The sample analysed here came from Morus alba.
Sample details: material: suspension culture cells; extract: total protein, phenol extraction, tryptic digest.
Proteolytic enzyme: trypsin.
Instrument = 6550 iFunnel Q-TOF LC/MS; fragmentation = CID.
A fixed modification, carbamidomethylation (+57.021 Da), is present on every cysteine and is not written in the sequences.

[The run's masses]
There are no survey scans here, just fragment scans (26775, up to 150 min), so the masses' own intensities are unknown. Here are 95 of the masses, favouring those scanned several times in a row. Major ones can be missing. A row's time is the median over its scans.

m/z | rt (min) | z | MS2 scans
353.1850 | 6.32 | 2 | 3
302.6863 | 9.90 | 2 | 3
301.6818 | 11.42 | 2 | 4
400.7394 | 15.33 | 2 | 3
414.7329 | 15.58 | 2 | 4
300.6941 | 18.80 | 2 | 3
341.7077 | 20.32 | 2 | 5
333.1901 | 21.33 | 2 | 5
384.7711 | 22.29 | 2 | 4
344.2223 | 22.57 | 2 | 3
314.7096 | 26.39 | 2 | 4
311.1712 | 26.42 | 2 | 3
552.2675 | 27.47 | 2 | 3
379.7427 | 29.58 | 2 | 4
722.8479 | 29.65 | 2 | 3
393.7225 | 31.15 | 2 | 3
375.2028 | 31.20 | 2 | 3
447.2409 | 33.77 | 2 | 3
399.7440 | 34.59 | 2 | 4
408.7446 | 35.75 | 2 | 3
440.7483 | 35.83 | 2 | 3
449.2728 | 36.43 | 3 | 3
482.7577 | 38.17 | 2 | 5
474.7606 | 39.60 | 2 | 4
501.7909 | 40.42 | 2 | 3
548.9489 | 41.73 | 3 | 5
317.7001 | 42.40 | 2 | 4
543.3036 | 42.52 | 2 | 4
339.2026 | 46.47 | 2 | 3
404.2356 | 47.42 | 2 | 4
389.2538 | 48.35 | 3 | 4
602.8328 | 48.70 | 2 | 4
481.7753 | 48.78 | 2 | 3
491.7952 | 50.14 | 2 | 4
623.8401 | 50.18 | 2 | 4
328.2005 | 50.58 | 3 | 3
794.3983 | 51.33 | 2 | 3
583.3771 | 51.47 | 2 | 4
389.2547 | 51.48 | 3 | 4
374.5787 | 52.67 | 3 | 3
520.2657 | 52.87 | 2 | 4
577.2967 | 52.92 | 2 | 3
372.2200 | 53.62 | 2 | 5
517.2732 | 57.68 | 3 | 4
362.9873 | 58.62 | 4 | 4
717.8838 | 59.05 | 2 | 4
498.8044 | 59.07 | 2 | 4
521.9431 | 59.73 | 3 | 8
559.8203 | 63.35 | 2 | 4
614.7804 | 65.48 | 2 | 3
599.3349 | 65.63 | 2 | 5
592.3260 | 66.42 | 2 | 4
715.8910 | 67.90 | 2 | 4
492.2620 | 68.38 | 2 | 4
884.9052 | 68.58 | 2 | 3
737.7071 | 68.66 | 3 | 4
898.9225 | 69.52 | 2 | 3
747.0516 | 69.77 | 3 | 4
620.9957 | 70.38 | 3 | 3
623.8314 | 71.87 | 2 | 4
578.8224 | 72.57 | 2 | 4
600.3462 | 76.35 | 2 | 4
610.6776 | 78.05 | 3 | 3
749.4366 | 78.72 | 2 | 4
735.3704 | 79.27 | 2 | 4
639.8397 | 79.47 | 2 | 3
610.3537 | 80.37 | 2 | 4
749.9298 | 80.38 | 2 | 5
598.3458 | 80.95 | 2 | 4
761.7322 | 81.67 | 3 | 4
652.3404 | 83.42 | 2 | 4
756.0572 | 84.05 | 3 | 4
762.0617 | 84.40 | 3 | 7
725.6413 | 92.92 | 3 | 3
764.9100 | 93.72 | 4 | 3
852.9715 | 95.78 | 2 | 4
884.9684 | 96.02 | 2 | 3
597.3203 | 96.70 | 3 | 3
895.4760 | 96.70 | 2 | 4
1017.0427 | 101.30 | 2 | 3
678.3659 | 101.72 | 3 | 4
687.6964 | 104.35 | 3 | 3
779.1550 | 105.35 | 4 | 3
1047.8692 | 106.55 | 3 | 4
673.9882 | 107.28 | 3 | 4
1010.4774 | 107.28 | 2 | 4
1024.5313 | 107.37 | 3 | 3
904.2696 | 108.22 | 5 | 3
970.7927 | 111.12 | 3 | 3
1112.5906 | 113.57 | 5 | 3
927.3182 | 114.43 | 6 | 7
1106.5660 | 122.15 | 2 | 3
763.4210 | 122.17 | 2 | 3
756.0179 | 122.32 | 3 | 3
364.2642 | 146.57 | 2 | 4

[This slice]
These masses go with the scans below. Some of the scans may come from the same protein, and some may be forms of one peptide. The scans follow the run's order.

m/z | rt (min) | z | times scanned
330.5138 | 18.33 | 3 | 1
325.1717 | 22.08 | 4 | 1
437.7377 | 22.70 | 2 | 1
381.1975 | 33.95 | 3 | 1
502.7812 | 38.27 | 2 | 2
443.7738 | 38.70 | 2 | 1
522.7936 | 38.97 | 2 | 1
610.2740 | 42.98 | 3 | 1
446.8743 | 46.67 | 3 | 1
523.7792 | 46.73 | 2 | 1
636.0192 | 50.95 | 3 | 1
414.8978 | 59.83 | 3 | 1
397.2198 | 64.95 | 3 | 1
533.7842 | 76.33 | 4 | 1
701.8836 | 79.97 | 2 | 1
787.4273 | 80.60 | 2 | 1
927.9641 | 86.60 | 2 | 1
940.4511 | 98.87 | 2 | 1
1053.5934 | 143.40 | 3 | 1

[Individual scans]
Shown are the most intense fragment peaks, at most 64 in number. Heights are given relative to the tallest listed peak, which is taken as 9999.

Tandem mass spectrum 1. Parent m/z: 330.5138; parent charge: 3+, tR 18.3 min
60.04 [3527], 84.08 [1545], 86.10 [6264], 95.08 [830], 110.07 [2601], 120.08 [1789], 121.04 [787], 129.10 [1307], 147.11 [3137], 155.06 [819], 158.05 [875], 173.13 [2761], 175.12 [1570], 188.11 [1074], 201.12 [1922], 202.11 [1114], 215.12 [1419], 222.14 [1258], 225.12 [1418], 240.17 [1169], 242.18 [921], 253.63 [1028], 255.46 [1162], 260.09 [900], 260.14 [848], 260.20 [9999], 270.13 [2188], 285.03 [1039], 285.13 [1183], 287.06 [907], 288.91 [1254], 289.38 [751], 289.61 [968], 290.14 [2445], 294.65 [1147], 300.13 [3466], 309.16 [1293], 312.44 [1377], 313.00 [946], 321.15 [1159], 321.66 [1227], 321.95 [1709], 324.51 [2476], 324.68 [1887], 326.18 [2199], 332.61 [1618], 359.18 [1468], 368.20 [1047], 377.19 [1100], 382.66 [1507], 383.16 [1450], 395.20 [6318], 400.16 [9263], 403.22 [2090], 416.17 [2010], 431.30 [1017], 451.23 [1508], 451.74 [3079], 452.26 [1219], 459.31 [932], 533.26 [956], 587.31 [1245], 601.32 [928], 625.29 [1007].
Leading candidate: SIKEEIDR (0.98)
Source protein: Chaperone protein (L484_020994, W9R4N2, Morus notabilis)
Peak identities: a1 at 60.04, immonium K-NH3 at 84.08, immonium L/I at 86.10, a2 at 173.13, y1 at 175.12, b2 at 201.12, y3 2+ at 202.11, y2 at 290.14, parent-H2O 3+ at 324.51, y6 2+ at 395.20, y3 at 403.22, y7 2+ at 451.74

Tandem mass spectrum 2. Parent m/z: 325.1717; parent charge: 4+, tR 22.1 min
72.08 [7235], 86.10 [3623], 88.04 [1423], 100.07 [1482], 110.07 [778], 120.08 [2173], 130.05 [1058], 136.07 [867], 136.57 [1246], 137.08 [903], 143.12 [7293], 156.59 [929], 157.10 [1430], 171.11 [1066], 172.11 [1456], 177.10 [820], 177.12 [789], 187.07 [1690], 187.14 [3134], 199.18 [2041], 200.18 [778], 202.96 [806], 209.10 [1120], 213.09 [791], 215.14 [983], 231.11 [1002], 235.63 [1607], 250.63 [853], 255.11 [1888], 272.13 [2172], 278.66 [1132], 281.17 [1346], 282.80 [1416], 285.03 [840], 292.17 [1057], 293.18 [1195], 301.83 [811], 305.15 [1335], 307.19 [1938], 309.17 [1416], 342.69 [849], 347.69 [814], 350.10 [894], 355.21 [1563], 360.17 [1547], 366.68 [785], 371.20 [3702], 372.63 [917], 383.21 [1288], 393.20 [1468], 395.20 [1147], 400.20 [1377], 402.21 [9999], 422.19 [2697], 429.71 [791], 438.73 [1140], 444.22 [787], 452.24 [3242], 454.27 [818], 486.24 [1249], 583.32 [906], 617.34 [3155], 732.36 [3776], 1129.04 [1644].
Leading candidate: NRVEDTLSAHR (0.99)
Source protein: sucrose synthase (L484_011124, W9QQ87, Morus notabilis)
Peak identities: immonium V at 72.08, immonium L/I at 86.10, immonium D at 88.04, immonium H at 110.07, y2 2+ at 156.59, b3-NH3 2+ at 177.10, y4 2+ at 235.63, y5 2+ at 292.17, y6 2+ at 342.69, y3 at 383.21, y10 3+ at 395.20, y7 2+ at 400.20, y4-H2O at 452.24, y5 at 583.32

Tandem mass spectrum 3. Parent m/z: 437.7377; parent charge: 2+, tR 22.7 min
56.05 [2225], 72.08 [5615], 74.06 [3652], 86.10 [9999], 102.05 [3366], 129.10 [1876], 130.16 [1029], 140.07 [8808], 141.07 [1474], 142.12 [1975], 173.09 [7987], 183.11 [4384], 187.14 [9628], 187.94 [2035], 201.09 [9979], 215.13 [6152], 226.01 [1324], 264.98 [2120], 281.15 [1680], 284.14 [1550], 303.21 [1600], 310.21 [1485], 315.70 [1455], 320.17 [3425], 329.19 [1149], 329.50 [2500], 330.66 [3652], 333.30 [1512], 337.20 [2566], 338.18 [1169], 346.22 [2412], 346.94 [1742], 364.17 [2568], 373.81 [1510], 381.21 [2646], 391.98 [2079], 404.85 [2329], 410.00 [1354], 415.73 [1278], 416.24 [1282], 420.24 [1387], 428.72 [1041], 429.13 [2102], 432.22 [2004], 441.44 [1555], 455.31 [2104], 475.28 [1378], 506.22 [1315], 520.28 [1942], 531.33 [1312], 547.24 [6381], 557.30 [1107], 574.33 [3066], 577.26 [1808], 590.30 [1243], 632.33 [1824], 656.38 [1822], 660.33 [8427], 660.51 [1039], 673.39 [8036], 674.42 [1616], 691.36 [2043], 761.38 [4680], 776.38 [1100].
Leading candidate: LTLDEQR (0.55)
Source protein: Alpha-galactosidase (L484_027674, W9S1F6, Morus notabilis), if the peptide is right
Peak identities: immonium T at 74.06, immonium L/I at 86.10, a2 at 187.14, b2 at 215.13, b3-H2O at 310.21, y5 2+ at 330.66, parent-H2O 2+ at 428.72, y3 at 432.22, y4 at 547.24, y5 at 660.33, y6 at 761.38

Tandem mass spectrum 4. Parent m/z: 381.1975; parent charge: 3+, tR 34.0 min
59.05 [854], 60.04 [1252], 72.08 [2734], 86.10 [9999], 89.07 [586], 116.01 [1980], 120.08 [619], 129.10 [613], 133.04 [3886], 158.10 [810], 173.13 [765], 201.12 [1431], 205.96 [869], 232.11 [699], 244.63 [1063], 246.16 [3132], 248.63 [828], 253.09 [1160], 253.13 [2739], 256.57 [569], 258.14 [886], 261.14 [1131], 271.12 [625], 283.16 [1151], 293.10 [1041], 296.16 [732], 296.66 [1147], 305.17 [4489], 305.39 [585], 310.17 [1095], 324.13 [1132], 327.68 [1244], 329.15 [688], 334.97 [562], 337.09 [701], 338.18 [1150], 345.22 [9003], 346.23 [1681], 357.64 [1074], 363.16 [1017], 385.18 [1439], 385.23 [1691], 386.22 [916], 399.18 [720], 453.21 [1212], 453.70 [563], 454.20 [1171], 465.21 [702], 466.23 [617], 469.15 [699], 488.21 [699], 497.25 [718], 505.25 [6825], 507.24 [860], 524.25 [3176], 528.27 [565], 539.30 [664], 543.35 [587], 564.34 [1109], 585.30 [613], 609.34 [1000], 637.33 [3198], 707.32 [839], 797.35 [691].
Leading candidate: SIHDALCVAR (0.99)
Source protein: T-complex protein 1 subunit epsilon (L484_027635, W9RKH7, Morus notabilis)
Peak identities: immonium V at 72.08, immonium L/I at 86.10, immonium C(cam) at 133.04, a2 at 173.13, b2 at 201.12, y2 at 246.16, HD internal at 253.09, y4 2+ at 253.13, b6-H2O 2+ at 310.17, HDA internal at 324.13, b3 at 338.18, y3 at 345.22, b7 2+ at 399.18, b4 at 453.21, y4 at 505.25, b5 at 524.25, b6 at 637.33, b7 at 797.35

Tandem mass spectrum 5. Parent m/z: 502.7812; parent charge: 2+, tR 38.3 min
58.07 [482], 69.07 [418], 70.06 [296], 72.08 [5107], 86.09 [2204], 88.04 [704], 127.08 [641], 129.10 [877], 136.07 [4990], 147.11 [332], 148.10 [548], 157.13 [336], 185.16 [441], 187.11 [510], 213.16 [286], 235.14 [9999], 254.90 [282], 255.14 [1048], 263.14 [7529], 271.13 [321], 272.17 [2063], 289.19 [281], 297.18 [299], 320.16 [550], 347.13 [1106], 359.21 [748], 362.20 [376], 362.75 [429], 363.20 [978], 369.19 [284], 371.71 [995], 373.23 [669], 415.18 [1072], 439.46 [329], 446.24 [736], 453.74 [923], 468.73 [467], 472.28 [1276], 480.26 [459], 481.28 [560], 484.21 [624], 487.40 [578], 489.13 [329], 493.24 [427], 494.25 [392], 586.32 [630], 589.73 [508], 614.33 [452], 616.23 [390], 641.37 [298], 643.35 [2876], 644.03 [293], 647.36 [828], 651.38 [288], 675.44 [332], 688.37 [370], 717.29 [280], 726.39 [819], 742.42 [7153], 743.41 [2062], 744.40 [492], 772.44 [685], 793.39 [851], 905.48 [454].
Leading candidate: VYVGNLSPR (0.99)
Source protein: Serine/arginine-rich splicing factor 7 (L484_019856, W9SK82, Morus notabilis)
Peak identities: immonium P at 70.06, immonium V at 72.08, immonium L/I at 86.09, immonium Y at 136.07, a2 at 235.14, y2-NH3 at 255.14, b2 at 263.14, y2 at 272.17, YVG internal at 320.16, y3 at 359.21, b3 at 362.20, y7-NH3 2+ at 363.20, y7 2+ at 371.71, y4 at 472.28, parent-NH3 2+ at 494.25, y5 at 586.32, y6 at 643.35, y7 at 742.42, y8 at 905.48

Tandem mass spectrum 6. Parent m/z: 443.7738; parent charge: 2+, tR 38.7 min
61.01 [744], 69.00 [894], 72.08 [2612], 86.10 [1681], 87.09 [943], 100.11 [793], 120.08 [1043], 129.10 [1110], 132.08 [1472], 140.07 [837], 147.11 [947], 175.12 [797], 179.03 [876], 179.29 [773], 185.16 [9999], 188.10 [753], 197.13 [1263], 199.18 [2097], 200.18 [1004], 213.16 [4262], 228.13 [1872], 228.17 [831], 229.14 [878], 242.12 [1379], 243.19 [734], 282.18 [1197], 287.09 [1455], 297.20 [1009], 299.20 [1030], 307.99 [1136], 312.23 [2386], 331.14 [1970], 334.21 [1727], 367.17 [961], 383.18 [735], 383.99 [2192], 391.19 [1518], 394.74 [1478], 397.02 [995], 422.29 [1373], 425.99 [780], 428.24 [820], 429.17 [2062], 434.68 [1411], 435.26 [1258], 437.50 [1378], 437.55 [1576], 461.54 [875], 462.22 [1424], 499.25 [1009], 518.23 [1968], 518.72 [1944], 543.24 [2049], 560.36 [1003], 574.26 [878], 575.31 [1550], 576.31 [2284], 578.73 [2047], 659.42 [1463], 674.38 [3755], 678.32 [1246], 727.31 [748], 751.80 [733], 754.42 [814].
Leading candidate: VLVLAESR (0.98)
Source protein: isoleucine--tRNA ligase (L484_024695, W9RCX0, Morus notabilis)
Peak identities: immonium V at 72.08, immonium L/I at 86.10, y1 at 175.12, a2 at 185.16, b2 at 213.16, b3 at 312.23, y3 at 391.19, parent-NH3 2+ at 435.26, y4 at 462.22, y5 at 575.31, y6 at 674.38

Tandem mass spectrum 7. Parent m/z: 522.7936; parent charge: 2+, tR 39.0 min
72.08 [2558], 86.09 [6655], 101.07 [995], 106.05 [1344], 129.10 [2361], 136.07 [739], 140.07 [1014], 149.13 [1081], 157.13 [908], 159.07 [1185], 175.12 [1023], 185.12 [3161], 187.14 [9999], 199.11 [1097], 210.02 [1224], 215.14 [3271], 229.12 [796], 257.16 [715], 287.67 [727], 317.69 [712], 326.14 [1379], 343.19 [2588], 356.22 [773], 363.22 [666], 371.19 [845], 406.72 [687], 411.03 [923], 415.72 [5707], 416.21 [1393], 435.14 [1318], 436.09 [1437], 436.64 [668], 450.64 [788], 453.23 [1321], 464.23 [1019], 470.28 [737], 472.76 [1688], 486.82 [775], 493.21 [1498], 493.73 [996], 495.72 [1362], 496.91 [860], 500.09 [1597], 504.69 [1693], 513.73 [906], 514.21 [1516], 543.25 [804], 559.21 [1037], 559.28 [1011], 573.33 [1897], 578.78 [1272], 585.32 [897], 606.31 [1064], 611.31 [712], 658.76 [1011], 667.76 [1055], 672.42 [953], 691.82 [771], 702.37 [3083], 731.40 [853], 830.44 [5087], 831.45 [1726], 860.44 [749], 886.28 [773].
Leading candidate: TIQEIVGER (0.90)
Source protein: Beta-glucosidase 44 (L484_017397, W9R530, Morus notabilis)
Peak identities: immonium V at 72.08, immonium L/I at 86.09, immonium Q at 101.07, y1 at 175.12, a2 at 187.14, b2 at 215.14, b3 at 343.19, IQE internal at 371.19, y7-H2O 2+ at 406.72, y7 2+ at 415.72, y5 at 573.33, b5 at 585.32, y6 at 702.37, y7 at 830.44

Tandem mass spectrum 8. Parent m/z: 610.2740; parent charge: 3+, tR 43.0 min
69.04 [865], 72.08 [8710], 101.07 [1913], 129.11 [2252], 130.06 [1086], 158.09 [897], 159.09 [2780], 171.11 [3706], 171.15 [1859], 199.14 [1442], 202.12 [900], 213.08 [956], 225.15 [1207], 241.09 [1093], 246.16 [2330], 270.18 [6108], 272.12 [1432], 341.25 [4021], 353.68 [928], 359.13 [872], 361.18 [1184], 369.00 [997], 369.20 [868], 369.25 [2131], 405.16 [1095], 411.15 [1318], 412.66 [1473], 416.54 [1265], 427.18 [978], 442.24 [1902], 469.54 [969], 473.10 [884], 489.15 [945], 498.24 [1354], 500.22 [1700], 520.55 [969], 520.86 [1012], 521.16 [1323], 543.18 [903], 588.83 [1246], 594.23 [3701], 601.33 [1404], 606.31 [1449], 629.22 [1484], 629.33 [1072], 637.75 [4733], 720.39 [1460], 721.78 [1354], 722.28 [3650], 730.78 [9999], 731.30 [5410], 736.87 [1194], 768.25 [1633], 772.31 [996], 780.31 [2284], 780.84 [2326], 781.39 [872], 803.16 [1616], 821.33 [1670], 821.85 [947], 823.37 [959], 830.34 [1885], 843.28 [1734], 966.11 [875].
Leading candidate: GIVVWSGNDDQCHDAR (0.99)
Source protein: 4-hydroxy-tetrahydrodipicolinate synthase (L484_022449, W9QS36, Morus notabilis)
Peak identities: immonium V at 72.08, immonium Q at 101.07, immonium R at 129.11, y1-NH3 at 158.09, immonium W at 159.09, b2 at 171.11, y2 at 246.16, b3 at 270.18, a4 at 341.25, y3 at 361.18, b4 at 369.25, y4 at 498.24, y10 2+ at 594.23, y11-NH3 2+ at 629.22, y11 2+ at 637.75, y12-H2O 2+ at 721.78, y12-NH3 2+ at 722.28, y12 2+ at 730.78, y13 2+ at 780.31, y14-NH3 2+ at 821.33

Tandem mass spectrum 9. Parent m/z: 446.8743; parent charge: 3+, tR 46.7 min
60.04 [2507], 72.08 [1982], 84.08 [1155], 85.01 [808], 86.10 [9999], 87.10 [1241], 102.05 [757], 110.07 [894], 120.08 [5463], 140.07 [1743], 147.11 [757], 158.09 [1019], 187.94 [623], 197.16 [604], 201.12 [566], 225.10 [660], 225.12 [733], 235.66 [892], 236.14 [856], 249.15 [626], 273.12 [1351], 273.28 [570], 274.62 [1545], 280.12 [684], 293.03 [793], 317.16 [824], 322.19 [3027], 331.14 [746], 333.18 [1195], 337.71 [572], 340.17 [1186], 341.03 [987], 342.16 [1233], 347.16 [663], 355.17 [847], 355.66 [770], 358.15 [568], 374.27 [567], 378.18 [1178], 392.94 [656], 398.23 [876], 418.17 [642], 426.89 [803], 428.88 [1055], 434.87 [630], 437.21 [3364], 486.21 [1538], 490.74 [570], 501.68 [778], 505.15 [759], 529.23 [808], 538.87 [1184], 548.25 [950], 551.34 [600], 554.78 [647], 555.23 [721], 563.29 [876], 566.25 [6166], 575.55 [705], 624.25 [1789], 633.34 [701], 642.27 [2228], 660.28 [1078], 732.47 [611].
Leading candidate: SHNFSSIEDFR (0.99)
Source protein: dihydropyrimidine dehydrogenase (NADP(+)) (L484_019329, W9RAZ6, Morus notabilis)
Peak identities: a1 at 60.04, immonium L/I at 86.10, immonium E at 102.05, immonium H at 110.07, immonium F at 120.08, y1-NH3 at 158.09, SI internal at 201.12, b2 at 225.10, y4-H2O 2+ at 274.62, y2 at 322.19, y5 2+ at 340.17, b7-H2O 2+ at 378.18, y3 at 437.21, b4 at 486.21, y4-H2O at 548.25, b5-H2O at 555.23, y4 at 566.25, b6-H2O at 642.27, b6 at 660.28

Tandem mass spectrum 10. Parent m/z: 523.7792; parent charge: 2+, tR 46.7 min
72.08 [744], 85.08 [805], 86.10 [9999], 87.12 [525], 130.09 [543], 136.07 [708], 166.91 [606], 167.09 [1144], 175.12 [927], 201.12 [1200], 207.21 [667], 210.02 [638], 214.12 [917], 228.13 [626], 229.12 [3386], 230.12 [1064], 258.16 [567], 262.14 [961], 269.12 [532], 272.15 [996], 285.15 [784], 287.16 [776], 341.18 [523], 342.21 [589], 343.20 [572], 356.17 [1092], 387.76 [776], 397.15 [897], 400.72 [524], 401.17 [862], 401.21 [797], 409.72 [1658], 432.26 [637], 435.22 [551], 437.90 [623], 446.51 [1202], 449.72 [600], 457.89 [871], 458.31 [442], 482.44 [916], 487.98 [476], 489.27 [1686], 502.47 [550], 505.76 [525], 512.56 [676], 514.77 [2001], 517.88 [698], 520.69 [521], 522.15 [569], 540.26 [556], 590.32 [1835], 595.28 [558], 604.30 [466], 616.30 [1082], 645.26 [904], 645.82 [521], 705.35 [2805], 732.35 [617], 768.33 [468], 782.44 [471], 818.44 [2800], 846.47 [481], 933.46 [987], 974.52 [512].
Leading candidate: LDLDTGGLSR (0.99)
Source protein: Beta-glucosidase 44 (L484_017397, W9R530, Morus notabilis)
Peak identities: immonium L/I at 86.10, y1 at 175.12, a2 at 201.12, b2 at 229.12, b3 at 342.21, y8-H2O 2+ at 400.72, y8-NH3 2+ at 401.21, y8 2+ at 409.72, y4 at 432.26, y5 at 489.27, parent-H2O 2+ at 514.77, b5-H2O at 540.26, y6 at 590.32, y7 at 705.35, y8 at 818.44, y9 at 933.46

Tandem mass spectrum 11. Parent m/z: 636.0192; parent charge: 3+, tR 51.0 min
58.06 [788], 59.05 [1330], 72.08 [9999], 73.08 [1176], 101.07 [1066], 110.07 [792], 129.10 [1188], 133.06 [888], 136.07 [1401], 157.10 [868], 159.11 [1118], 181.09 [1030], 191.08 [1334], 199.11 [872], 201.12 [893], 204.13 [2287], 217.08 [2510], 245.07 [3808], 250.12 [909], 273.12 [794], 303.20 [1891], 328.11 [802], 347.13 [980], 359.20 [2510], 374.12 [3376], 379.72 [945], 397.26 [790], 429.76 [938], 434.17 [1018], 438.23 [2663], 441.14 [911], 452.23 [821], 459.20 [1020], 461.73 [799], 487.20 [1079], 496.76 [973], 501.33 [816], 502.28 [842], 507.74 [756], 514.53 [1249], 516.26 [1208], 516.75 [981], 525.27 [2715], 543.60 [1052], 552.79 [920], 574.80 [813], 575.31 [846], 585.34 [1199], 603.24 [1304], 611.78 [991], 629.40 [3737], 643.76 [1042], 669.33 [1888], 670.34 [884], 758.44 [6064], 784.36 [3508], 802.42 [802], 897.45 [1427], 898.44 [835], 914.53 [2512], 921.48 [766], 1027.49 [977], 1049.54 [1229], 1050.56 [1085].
Leading candidate: TPVHTIASNAGVEGAVVVGK (0.90)
Source protein: Chaperonin CPN60-2 (L484_026880, W9R5Z3, Morus notabilis)
Peak identities: immonium V at 72.08, immonium V isotope at 73.08, immonium H at 110.07, y1-H2O at 129.10, GV internal at 157.10, b2-H2O at 181.09, b2 at 199.11, y2 at 204.13, ASN internal at 273.12, y3 at 303.20, y8 2+ at 379.72, b9-H2O 2+ at 452.23, b10 2+ at 496.76, b11-H2O 2+ at 516.26, b11-NH3 2+ at 516.75, b11 2+ at 525.27, b12 2+ at 574.80, b12 2+ isotope at 575.31, y7 at 629.40, y8 at 758.44, b17 2+ at 802.42, y10 at 914.53, b9 at 921.48, b11 at 1049.54
Probably co-isolated: DEEIDYFPSR (2+, m/z 635.78): b3 at 374.12, b4 at 487.20, y6 at 784.36, y7 at 897.45

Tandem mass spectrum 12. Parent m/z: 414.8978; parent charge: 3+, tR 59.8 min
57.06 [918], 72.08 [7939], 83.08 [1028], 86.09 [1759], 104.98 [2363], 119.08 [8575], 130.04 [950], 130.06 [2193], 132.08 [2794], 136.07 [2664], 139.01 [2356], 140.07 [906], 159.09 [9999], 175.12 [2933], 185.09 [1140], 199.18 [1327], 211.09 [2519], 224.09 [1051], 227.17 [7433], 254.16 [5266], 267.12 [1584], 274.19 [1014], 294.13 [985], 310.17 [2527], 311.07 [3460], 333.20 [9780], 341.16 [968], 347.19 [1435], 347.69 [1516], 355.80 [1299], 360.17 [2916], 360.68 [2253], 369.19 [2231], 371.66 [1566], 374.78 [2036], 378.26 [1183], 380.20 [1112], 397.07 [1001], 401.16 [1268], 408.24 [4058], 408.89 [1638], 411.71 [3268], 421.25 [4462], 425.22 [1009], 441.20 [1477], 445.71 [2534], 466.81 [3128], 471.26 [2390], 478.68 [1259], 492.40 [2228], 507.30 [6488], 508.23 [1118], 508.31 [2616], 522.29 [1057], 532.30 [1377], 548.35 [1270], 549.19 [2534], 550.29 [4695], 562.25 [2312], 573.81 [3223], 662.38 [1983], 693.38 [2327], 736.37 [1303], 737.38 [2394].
Leading candidate: PRPGVWEFVR (0.99)
Source protein: sucrose synthase (L484_011124, W9QQ87, Morus notabilis)
Peak identities: immonium V at 72.08, immonium W at 159.09, y1 at 175.12, b2 at 254.16, y2 at 274.19, b3-H2O at 333.20, b6 2+ at 347.19, b4 at 408.24, parent-H2O 3+ at 408.89, b7 2+ at 411.71, y3 at 421.25, b5 at 507.30, y4 at 550.29, b6 at 693.38, y5 at 736.37

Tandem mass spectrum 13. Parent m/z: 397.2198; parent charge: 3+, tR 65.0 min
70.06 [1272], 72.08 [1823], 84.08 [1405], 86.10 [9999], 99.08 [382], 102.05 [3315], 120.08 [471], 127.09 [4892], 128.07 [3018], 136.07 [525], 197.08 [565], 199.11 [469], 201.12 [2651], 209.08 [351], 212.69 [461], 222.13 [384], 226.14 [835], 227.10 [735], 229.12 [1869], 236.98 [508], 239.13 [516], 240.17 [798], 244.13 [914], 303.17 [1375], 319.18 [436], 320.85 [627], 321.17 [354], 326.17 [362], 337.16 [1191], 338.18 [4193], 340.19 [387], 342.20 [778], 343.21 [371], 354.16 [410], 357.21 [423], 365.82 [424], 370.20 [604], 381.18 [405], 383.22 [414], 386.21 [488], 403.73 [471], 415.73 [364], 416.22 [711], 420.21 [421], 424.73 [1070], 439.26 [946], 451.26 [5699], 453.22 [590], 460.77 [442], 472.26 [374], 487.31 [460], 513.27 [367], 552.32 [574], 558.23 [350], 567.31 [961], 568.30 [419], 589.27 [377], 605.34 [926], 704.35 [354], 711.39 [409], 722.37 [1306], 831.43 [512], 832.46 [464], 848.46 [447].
Leading candidate: unassigned

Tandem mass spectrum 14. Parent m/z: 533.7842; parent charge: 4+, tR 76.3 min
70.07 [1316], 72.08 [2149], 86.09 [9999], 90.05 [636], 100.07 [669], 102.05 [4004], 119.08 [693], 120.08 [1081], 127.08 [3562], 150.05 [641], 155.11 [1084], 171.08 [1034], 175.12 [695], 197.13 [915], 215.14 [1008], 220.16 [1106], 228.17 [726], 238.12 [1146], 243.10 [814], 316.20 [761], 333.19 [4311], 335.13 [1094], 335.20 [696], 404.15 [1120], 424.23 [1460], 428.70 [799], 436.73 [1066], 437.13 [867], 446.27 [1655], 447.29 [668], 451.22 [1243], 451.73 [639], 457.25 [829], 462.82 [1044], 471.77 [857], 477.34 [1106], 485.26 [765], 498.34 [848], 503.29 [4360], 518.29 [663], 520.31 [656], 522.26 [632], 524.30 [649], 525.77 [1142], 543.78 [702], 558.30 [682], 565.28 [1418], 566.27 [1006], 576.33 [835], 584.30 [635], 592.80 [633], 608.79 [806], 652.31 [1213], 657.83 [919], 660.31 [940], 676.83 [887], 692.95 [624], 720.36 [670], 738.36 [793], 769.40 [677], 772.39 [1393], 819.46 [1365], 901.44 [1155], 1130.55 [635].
Leading candidate: unassigned

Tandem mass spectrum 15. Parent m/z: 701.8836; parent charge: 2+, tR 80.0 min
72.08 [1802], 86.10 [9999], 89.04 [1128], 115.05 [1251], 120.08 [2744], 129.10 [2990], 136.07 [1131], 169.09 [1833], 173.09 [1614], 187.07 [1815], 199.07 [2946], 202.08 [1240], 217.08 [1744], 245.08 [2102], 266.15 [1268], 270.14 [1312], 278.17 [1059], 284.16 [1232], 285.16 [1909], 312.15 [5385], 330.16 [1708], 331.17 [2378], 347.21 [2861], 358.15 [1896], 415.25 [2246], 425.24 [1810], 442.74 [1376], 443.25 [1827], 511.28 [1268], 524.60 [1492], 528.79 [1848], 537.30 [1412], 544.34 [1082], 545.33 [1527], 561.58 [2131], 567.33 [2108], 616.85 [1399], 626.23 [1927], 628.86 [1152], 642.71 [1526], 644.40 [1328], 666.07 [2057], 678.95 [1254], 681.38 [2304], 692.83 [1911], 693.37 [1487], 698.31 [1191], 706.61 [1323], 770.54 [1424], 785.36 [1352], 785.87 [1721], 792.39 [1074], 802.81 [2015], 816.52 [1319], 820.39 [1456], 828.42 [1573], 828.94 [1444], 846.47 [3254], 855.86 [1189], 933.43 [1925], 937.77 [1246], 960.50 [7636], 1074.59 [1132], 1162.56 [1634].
Leading candidate: ESLINGPFGEVIK (0.90)
Source protein: sucrose synthase (L484_011124, W9QQ87, Morus notabilis)
Peak identities: immonium V at 72.08, immonium L/I at 86.10, immonium F at 120.08, y1-H2O at 129.10, b2-H2O at 199.07, b2 at 217.08, ING internal at 285.16, b3-H2O at 312.15, b3 at 330.16, a4 at 415.25, b4-H2O at 425.24, b4 at 443.25, y10-NH3 2+ at 528.79, y10 2+ at 537.30, y5 at 545.33, y12-NH3 2+ at 628.86, parent-NH3 2+ at 693.37, y8 at 846.47, y9 at 960.50

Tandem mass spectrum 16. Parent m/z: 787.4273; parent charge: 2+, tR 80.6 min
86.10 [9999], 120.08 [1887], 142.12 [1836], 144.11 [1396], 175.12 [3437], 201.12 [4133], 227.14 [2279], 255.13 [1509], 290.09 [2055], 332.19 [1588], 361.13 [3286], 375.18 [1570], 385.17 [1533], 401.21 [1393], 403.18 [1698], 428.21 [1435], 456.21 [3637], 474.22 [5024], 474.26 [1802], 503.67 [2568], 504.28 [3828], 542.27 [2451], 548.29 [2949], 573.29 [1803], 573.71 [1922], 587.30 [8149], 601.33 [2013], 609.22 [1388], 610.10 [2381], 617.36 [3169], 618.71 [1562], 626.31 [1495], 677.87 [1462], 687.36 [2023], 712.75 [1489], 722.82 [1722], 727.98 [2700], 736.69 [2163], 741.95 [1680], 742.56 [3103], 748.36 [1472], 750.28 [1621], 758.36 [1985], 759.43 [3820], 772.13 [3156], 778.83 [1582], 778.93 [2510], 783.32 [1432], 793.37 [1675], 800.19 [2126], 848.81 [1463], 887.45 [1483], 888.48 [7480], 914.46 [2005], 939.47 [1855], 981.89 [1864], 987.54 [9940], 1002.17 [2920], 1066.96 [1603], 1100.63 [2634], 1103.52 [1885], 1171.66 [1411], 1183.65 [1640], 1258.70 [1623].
Leading candidate: unidentified

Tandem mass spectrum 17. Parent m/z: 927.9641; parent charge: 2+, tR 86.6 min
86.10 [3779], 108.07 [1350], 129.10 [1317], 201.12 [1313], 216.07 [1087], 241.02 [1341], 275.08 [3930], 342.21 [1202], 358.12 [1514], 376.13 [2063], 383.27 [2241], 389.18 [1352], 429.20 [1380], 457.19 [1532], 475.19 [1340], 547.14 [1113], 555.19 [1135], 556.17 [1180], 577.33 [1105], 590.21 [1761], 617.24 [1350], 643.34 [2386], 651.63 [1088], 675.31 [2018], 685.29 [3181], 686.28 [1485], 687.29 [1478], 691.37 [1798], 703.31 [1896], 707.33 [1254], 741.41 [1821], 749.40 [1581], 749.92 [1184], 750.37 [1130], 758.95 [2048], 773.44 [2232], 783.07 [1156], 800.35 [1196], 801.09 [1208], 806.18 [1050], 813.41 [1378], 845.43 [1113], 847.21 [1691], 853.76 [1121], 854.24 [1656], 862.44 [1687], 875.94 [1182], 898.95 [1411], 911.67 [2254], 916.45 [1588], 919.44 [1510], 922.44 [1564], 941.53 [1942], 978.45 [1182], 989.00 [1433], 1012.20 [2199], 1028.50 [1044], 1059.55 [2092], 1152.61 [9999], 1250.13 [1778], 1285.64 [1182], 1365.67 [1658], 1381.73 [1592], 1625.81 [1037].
Leading candidate: NCTVDLPGGPLQIEWR (0.90)
Source protein: diaminopimelate epimerase (L484_008907, W9REY5, Morus notabilis)
Peak identities: immonium L/I at 86.10, b2 at 275.08, b3-H2O at 358.12, b3 at 376.13, b4-H2O at 457.19, b4 at 475.19, a6 at 675.31, b6-H2O at 685.29, b6-NH3 at 686.28, b6 at 703.31, b7 at 800.35, y15-NH3 2+ at 862.44, parent-NH3 2+ at 919.44, y7 at 941.53, y10 at 1152.61, b13 at 1365.67

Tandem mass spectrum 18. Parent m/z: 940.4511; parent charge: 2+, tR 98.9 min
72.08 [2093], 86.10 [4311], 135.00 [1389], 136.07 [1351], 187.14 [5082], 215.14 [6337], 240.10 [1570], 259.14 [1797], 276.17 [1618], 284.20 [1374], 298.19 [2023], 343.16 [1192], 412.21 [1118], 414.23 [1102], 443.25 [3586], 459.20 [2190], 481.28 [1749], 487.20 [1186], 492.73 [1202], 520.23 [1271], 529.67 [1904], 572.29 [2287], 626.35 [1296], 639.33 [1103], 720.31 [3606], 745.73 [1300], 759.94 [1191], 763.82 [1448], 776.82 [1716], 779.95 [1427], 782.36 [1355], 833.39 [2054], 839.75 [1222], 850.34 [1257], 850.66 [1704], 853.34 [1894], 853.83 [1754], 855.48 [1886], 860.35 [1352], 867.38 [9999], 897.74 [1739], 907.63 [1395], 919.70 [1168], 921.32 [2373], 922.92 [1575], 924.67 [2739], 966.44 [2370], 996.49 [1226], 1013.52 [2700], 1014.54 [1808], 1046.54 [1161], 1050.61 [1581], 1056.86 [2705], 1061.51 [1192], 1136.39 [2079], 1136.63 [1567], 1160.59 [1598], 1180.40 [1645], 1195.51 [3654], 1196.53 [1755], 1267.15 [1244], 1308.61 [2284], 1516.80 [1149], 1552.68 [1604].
Leading candidate: TLLDEIDNVFAEDETR (0.99)
Source protein: sucrose synthase (L484_011124, W9QQ87, Morus notabilis)
Peak identities: immonium V at 72.08, immonium L/I at 86.10, a2 at 187.14, b2 at 215.14, y2-NH3 at 259.14, y2 at 276.17, b4 at 443.25, y4 at 520.23, b5 at 572.29, y6 at 720.31, y14 2+ at 833.39, y7 at 867.38, y8 at 966.44, b9-NH3 at 996.49, b9 at 1013.52, b10 at 1160.59, y10 at 1195.51, y11 at 1308.61, y13 at 1552.68

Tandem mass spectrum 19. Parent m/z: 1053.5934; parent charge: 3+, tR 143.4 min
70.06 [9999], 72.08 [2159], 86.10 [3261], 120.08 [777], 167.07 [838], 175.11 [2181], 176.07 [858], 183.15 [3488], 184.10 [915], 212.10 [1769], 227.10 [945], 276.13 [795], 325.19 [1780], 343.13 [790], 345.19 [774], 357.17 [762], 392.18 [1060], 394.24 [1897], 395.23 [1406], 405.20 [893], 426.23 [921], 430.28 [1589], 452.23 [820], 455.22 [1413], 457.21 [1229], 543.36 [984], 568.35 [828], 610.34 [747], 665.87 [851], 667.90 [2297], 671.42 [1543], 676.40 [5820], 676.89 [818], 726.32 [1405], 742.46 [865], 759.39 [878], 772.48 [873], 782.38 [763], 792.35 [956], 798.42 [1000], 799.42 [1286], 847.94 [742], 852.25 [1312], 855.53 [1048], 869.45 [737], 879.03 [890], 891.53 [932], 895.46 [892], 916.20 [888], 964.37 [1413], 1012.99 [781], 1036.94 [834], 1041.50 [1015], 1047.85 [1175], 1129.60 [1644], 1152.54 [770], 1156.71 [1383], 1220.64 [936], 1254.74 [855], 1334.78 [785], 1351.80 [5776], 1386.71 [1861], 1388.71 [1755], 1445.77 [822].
Leading candidate: LLPLMDWLFQEPNPIPLNTALAQLGVVR (0.90)
Source protein: 4-hydroxy-tetrahydrodipicolinate synthase (L484_022449, W9QS36, Morus notabilis)
Peak identities: immonium P at 70.06, immonium V at 72.08, immonium L/I at 86.10, immonium F at 120.08, EP internal at 227.10, NPI internal at 325.19, PLNT internal at 426.23, y4 at 430.28, PLMD internal at 457.21, y5 at 543.36, b5 at 568.35, y13-NH3 2+ at 667.90, y6 at 671.42, y13 2+ at 676.40, y7 at 742.46, y15-H2O 2+ at 772.48, y8 at 855.53, b7 at 869.45, b9 at 1129.60, y12 at 1254.74, y13-NH3 at 1334.78, y13 at 1351.80, b11 at 1386.71

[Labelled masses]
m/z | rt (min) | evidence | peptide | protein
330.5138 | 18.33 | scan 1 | SIKEEIDR | Chaperone protein (W9R4N2)
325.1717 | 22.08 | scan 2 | NRVEDTLSAHR | sucrose synthase (W9QQ87)
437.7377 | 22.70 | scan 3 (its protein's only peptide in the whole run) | LTLDEQR (uncertain) | Alpha-galactosidase (W9S1F6), if the peptide is right (rests on one peptide)
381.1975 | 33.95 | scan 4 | SIHDALCVAR | T-complex protein 1 subunit epsilon (W9RKH7)
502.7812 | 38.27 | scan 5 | VYVGNLSPR | Serine/arginine-rich splicing factor 7 (W9SK82)
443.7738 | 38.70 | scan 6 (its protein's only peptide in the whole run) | VLVLAESR | isoleucine--tRNA ligase (W9RCX0) (rests on one peptide)
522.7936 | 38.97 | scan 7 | TIQEIVGER | Beta-glucosidase 44 (W9R530)
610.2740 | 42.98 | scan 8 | GIVVWSGNDDQCHDAR | 4-hydroxy-tetrahydrodipicolinate synthase (W9QS36)
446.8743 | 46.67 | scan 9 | SHNFSSIEDFR | dihydropyrimidine dehydrogenase (NADP(+)) (W9RAZ6)
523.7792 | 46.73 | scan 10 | LDLDTGGLSR | Beta-glucosidase 44 (W9R530)
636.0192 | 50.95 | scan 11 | TPVHTIASNAGVEGAVVVGK | Chaperonin CPN60-2 (W9R5Z3)
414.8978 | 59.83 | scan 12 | PRPGVWEFVR | sucrose synthase (W9QQ87)
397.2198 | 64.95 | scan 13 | unlabelled | -
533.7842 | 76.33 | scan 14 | unlabelled | -
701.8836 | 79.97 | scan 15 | ESLINGPFGEVIK | sucrose synthase (W9QQ87)
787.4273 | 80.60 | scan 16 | unlabelled | -
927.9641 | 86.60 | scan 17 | NCTVDLPGGPLQIEWR | diaminopimelate epimerase (W9REY5)
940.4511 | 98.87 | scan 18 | TLLDEIDNVFAEDETR | sucrose synthase (W9QQ87)
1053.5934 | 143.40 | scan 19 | LLPLMDWLFQEPNPIPLNTALAQLGVVR | 4-hydroxy-tetrahydrodipicolinate synthase (W9QS36)

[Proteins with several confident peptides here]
- Scans 2, 12, 15 and 18: 4 peptides of sucrose synthase (L484_011124, W9QQ87, Morus notabilis). These scans cover residues 14-24, 46-74 and 92-101 of its 128 residues.
- Scans 7 and 10: 2 peptides of Beta-glucosidase 44 (L484_017397, W9R530, Morus notabilis). These scans cover residues 34-43 and 317-325 of its 512 residues.
- Scans 8 and 19: 2 peptides of 4-hydroxy-tetrahydrodipicolinate synthase (L484_022449, W9QS36, Morus notabilis). These scans cover residues 237-252 and 288-315 of its 365 residues.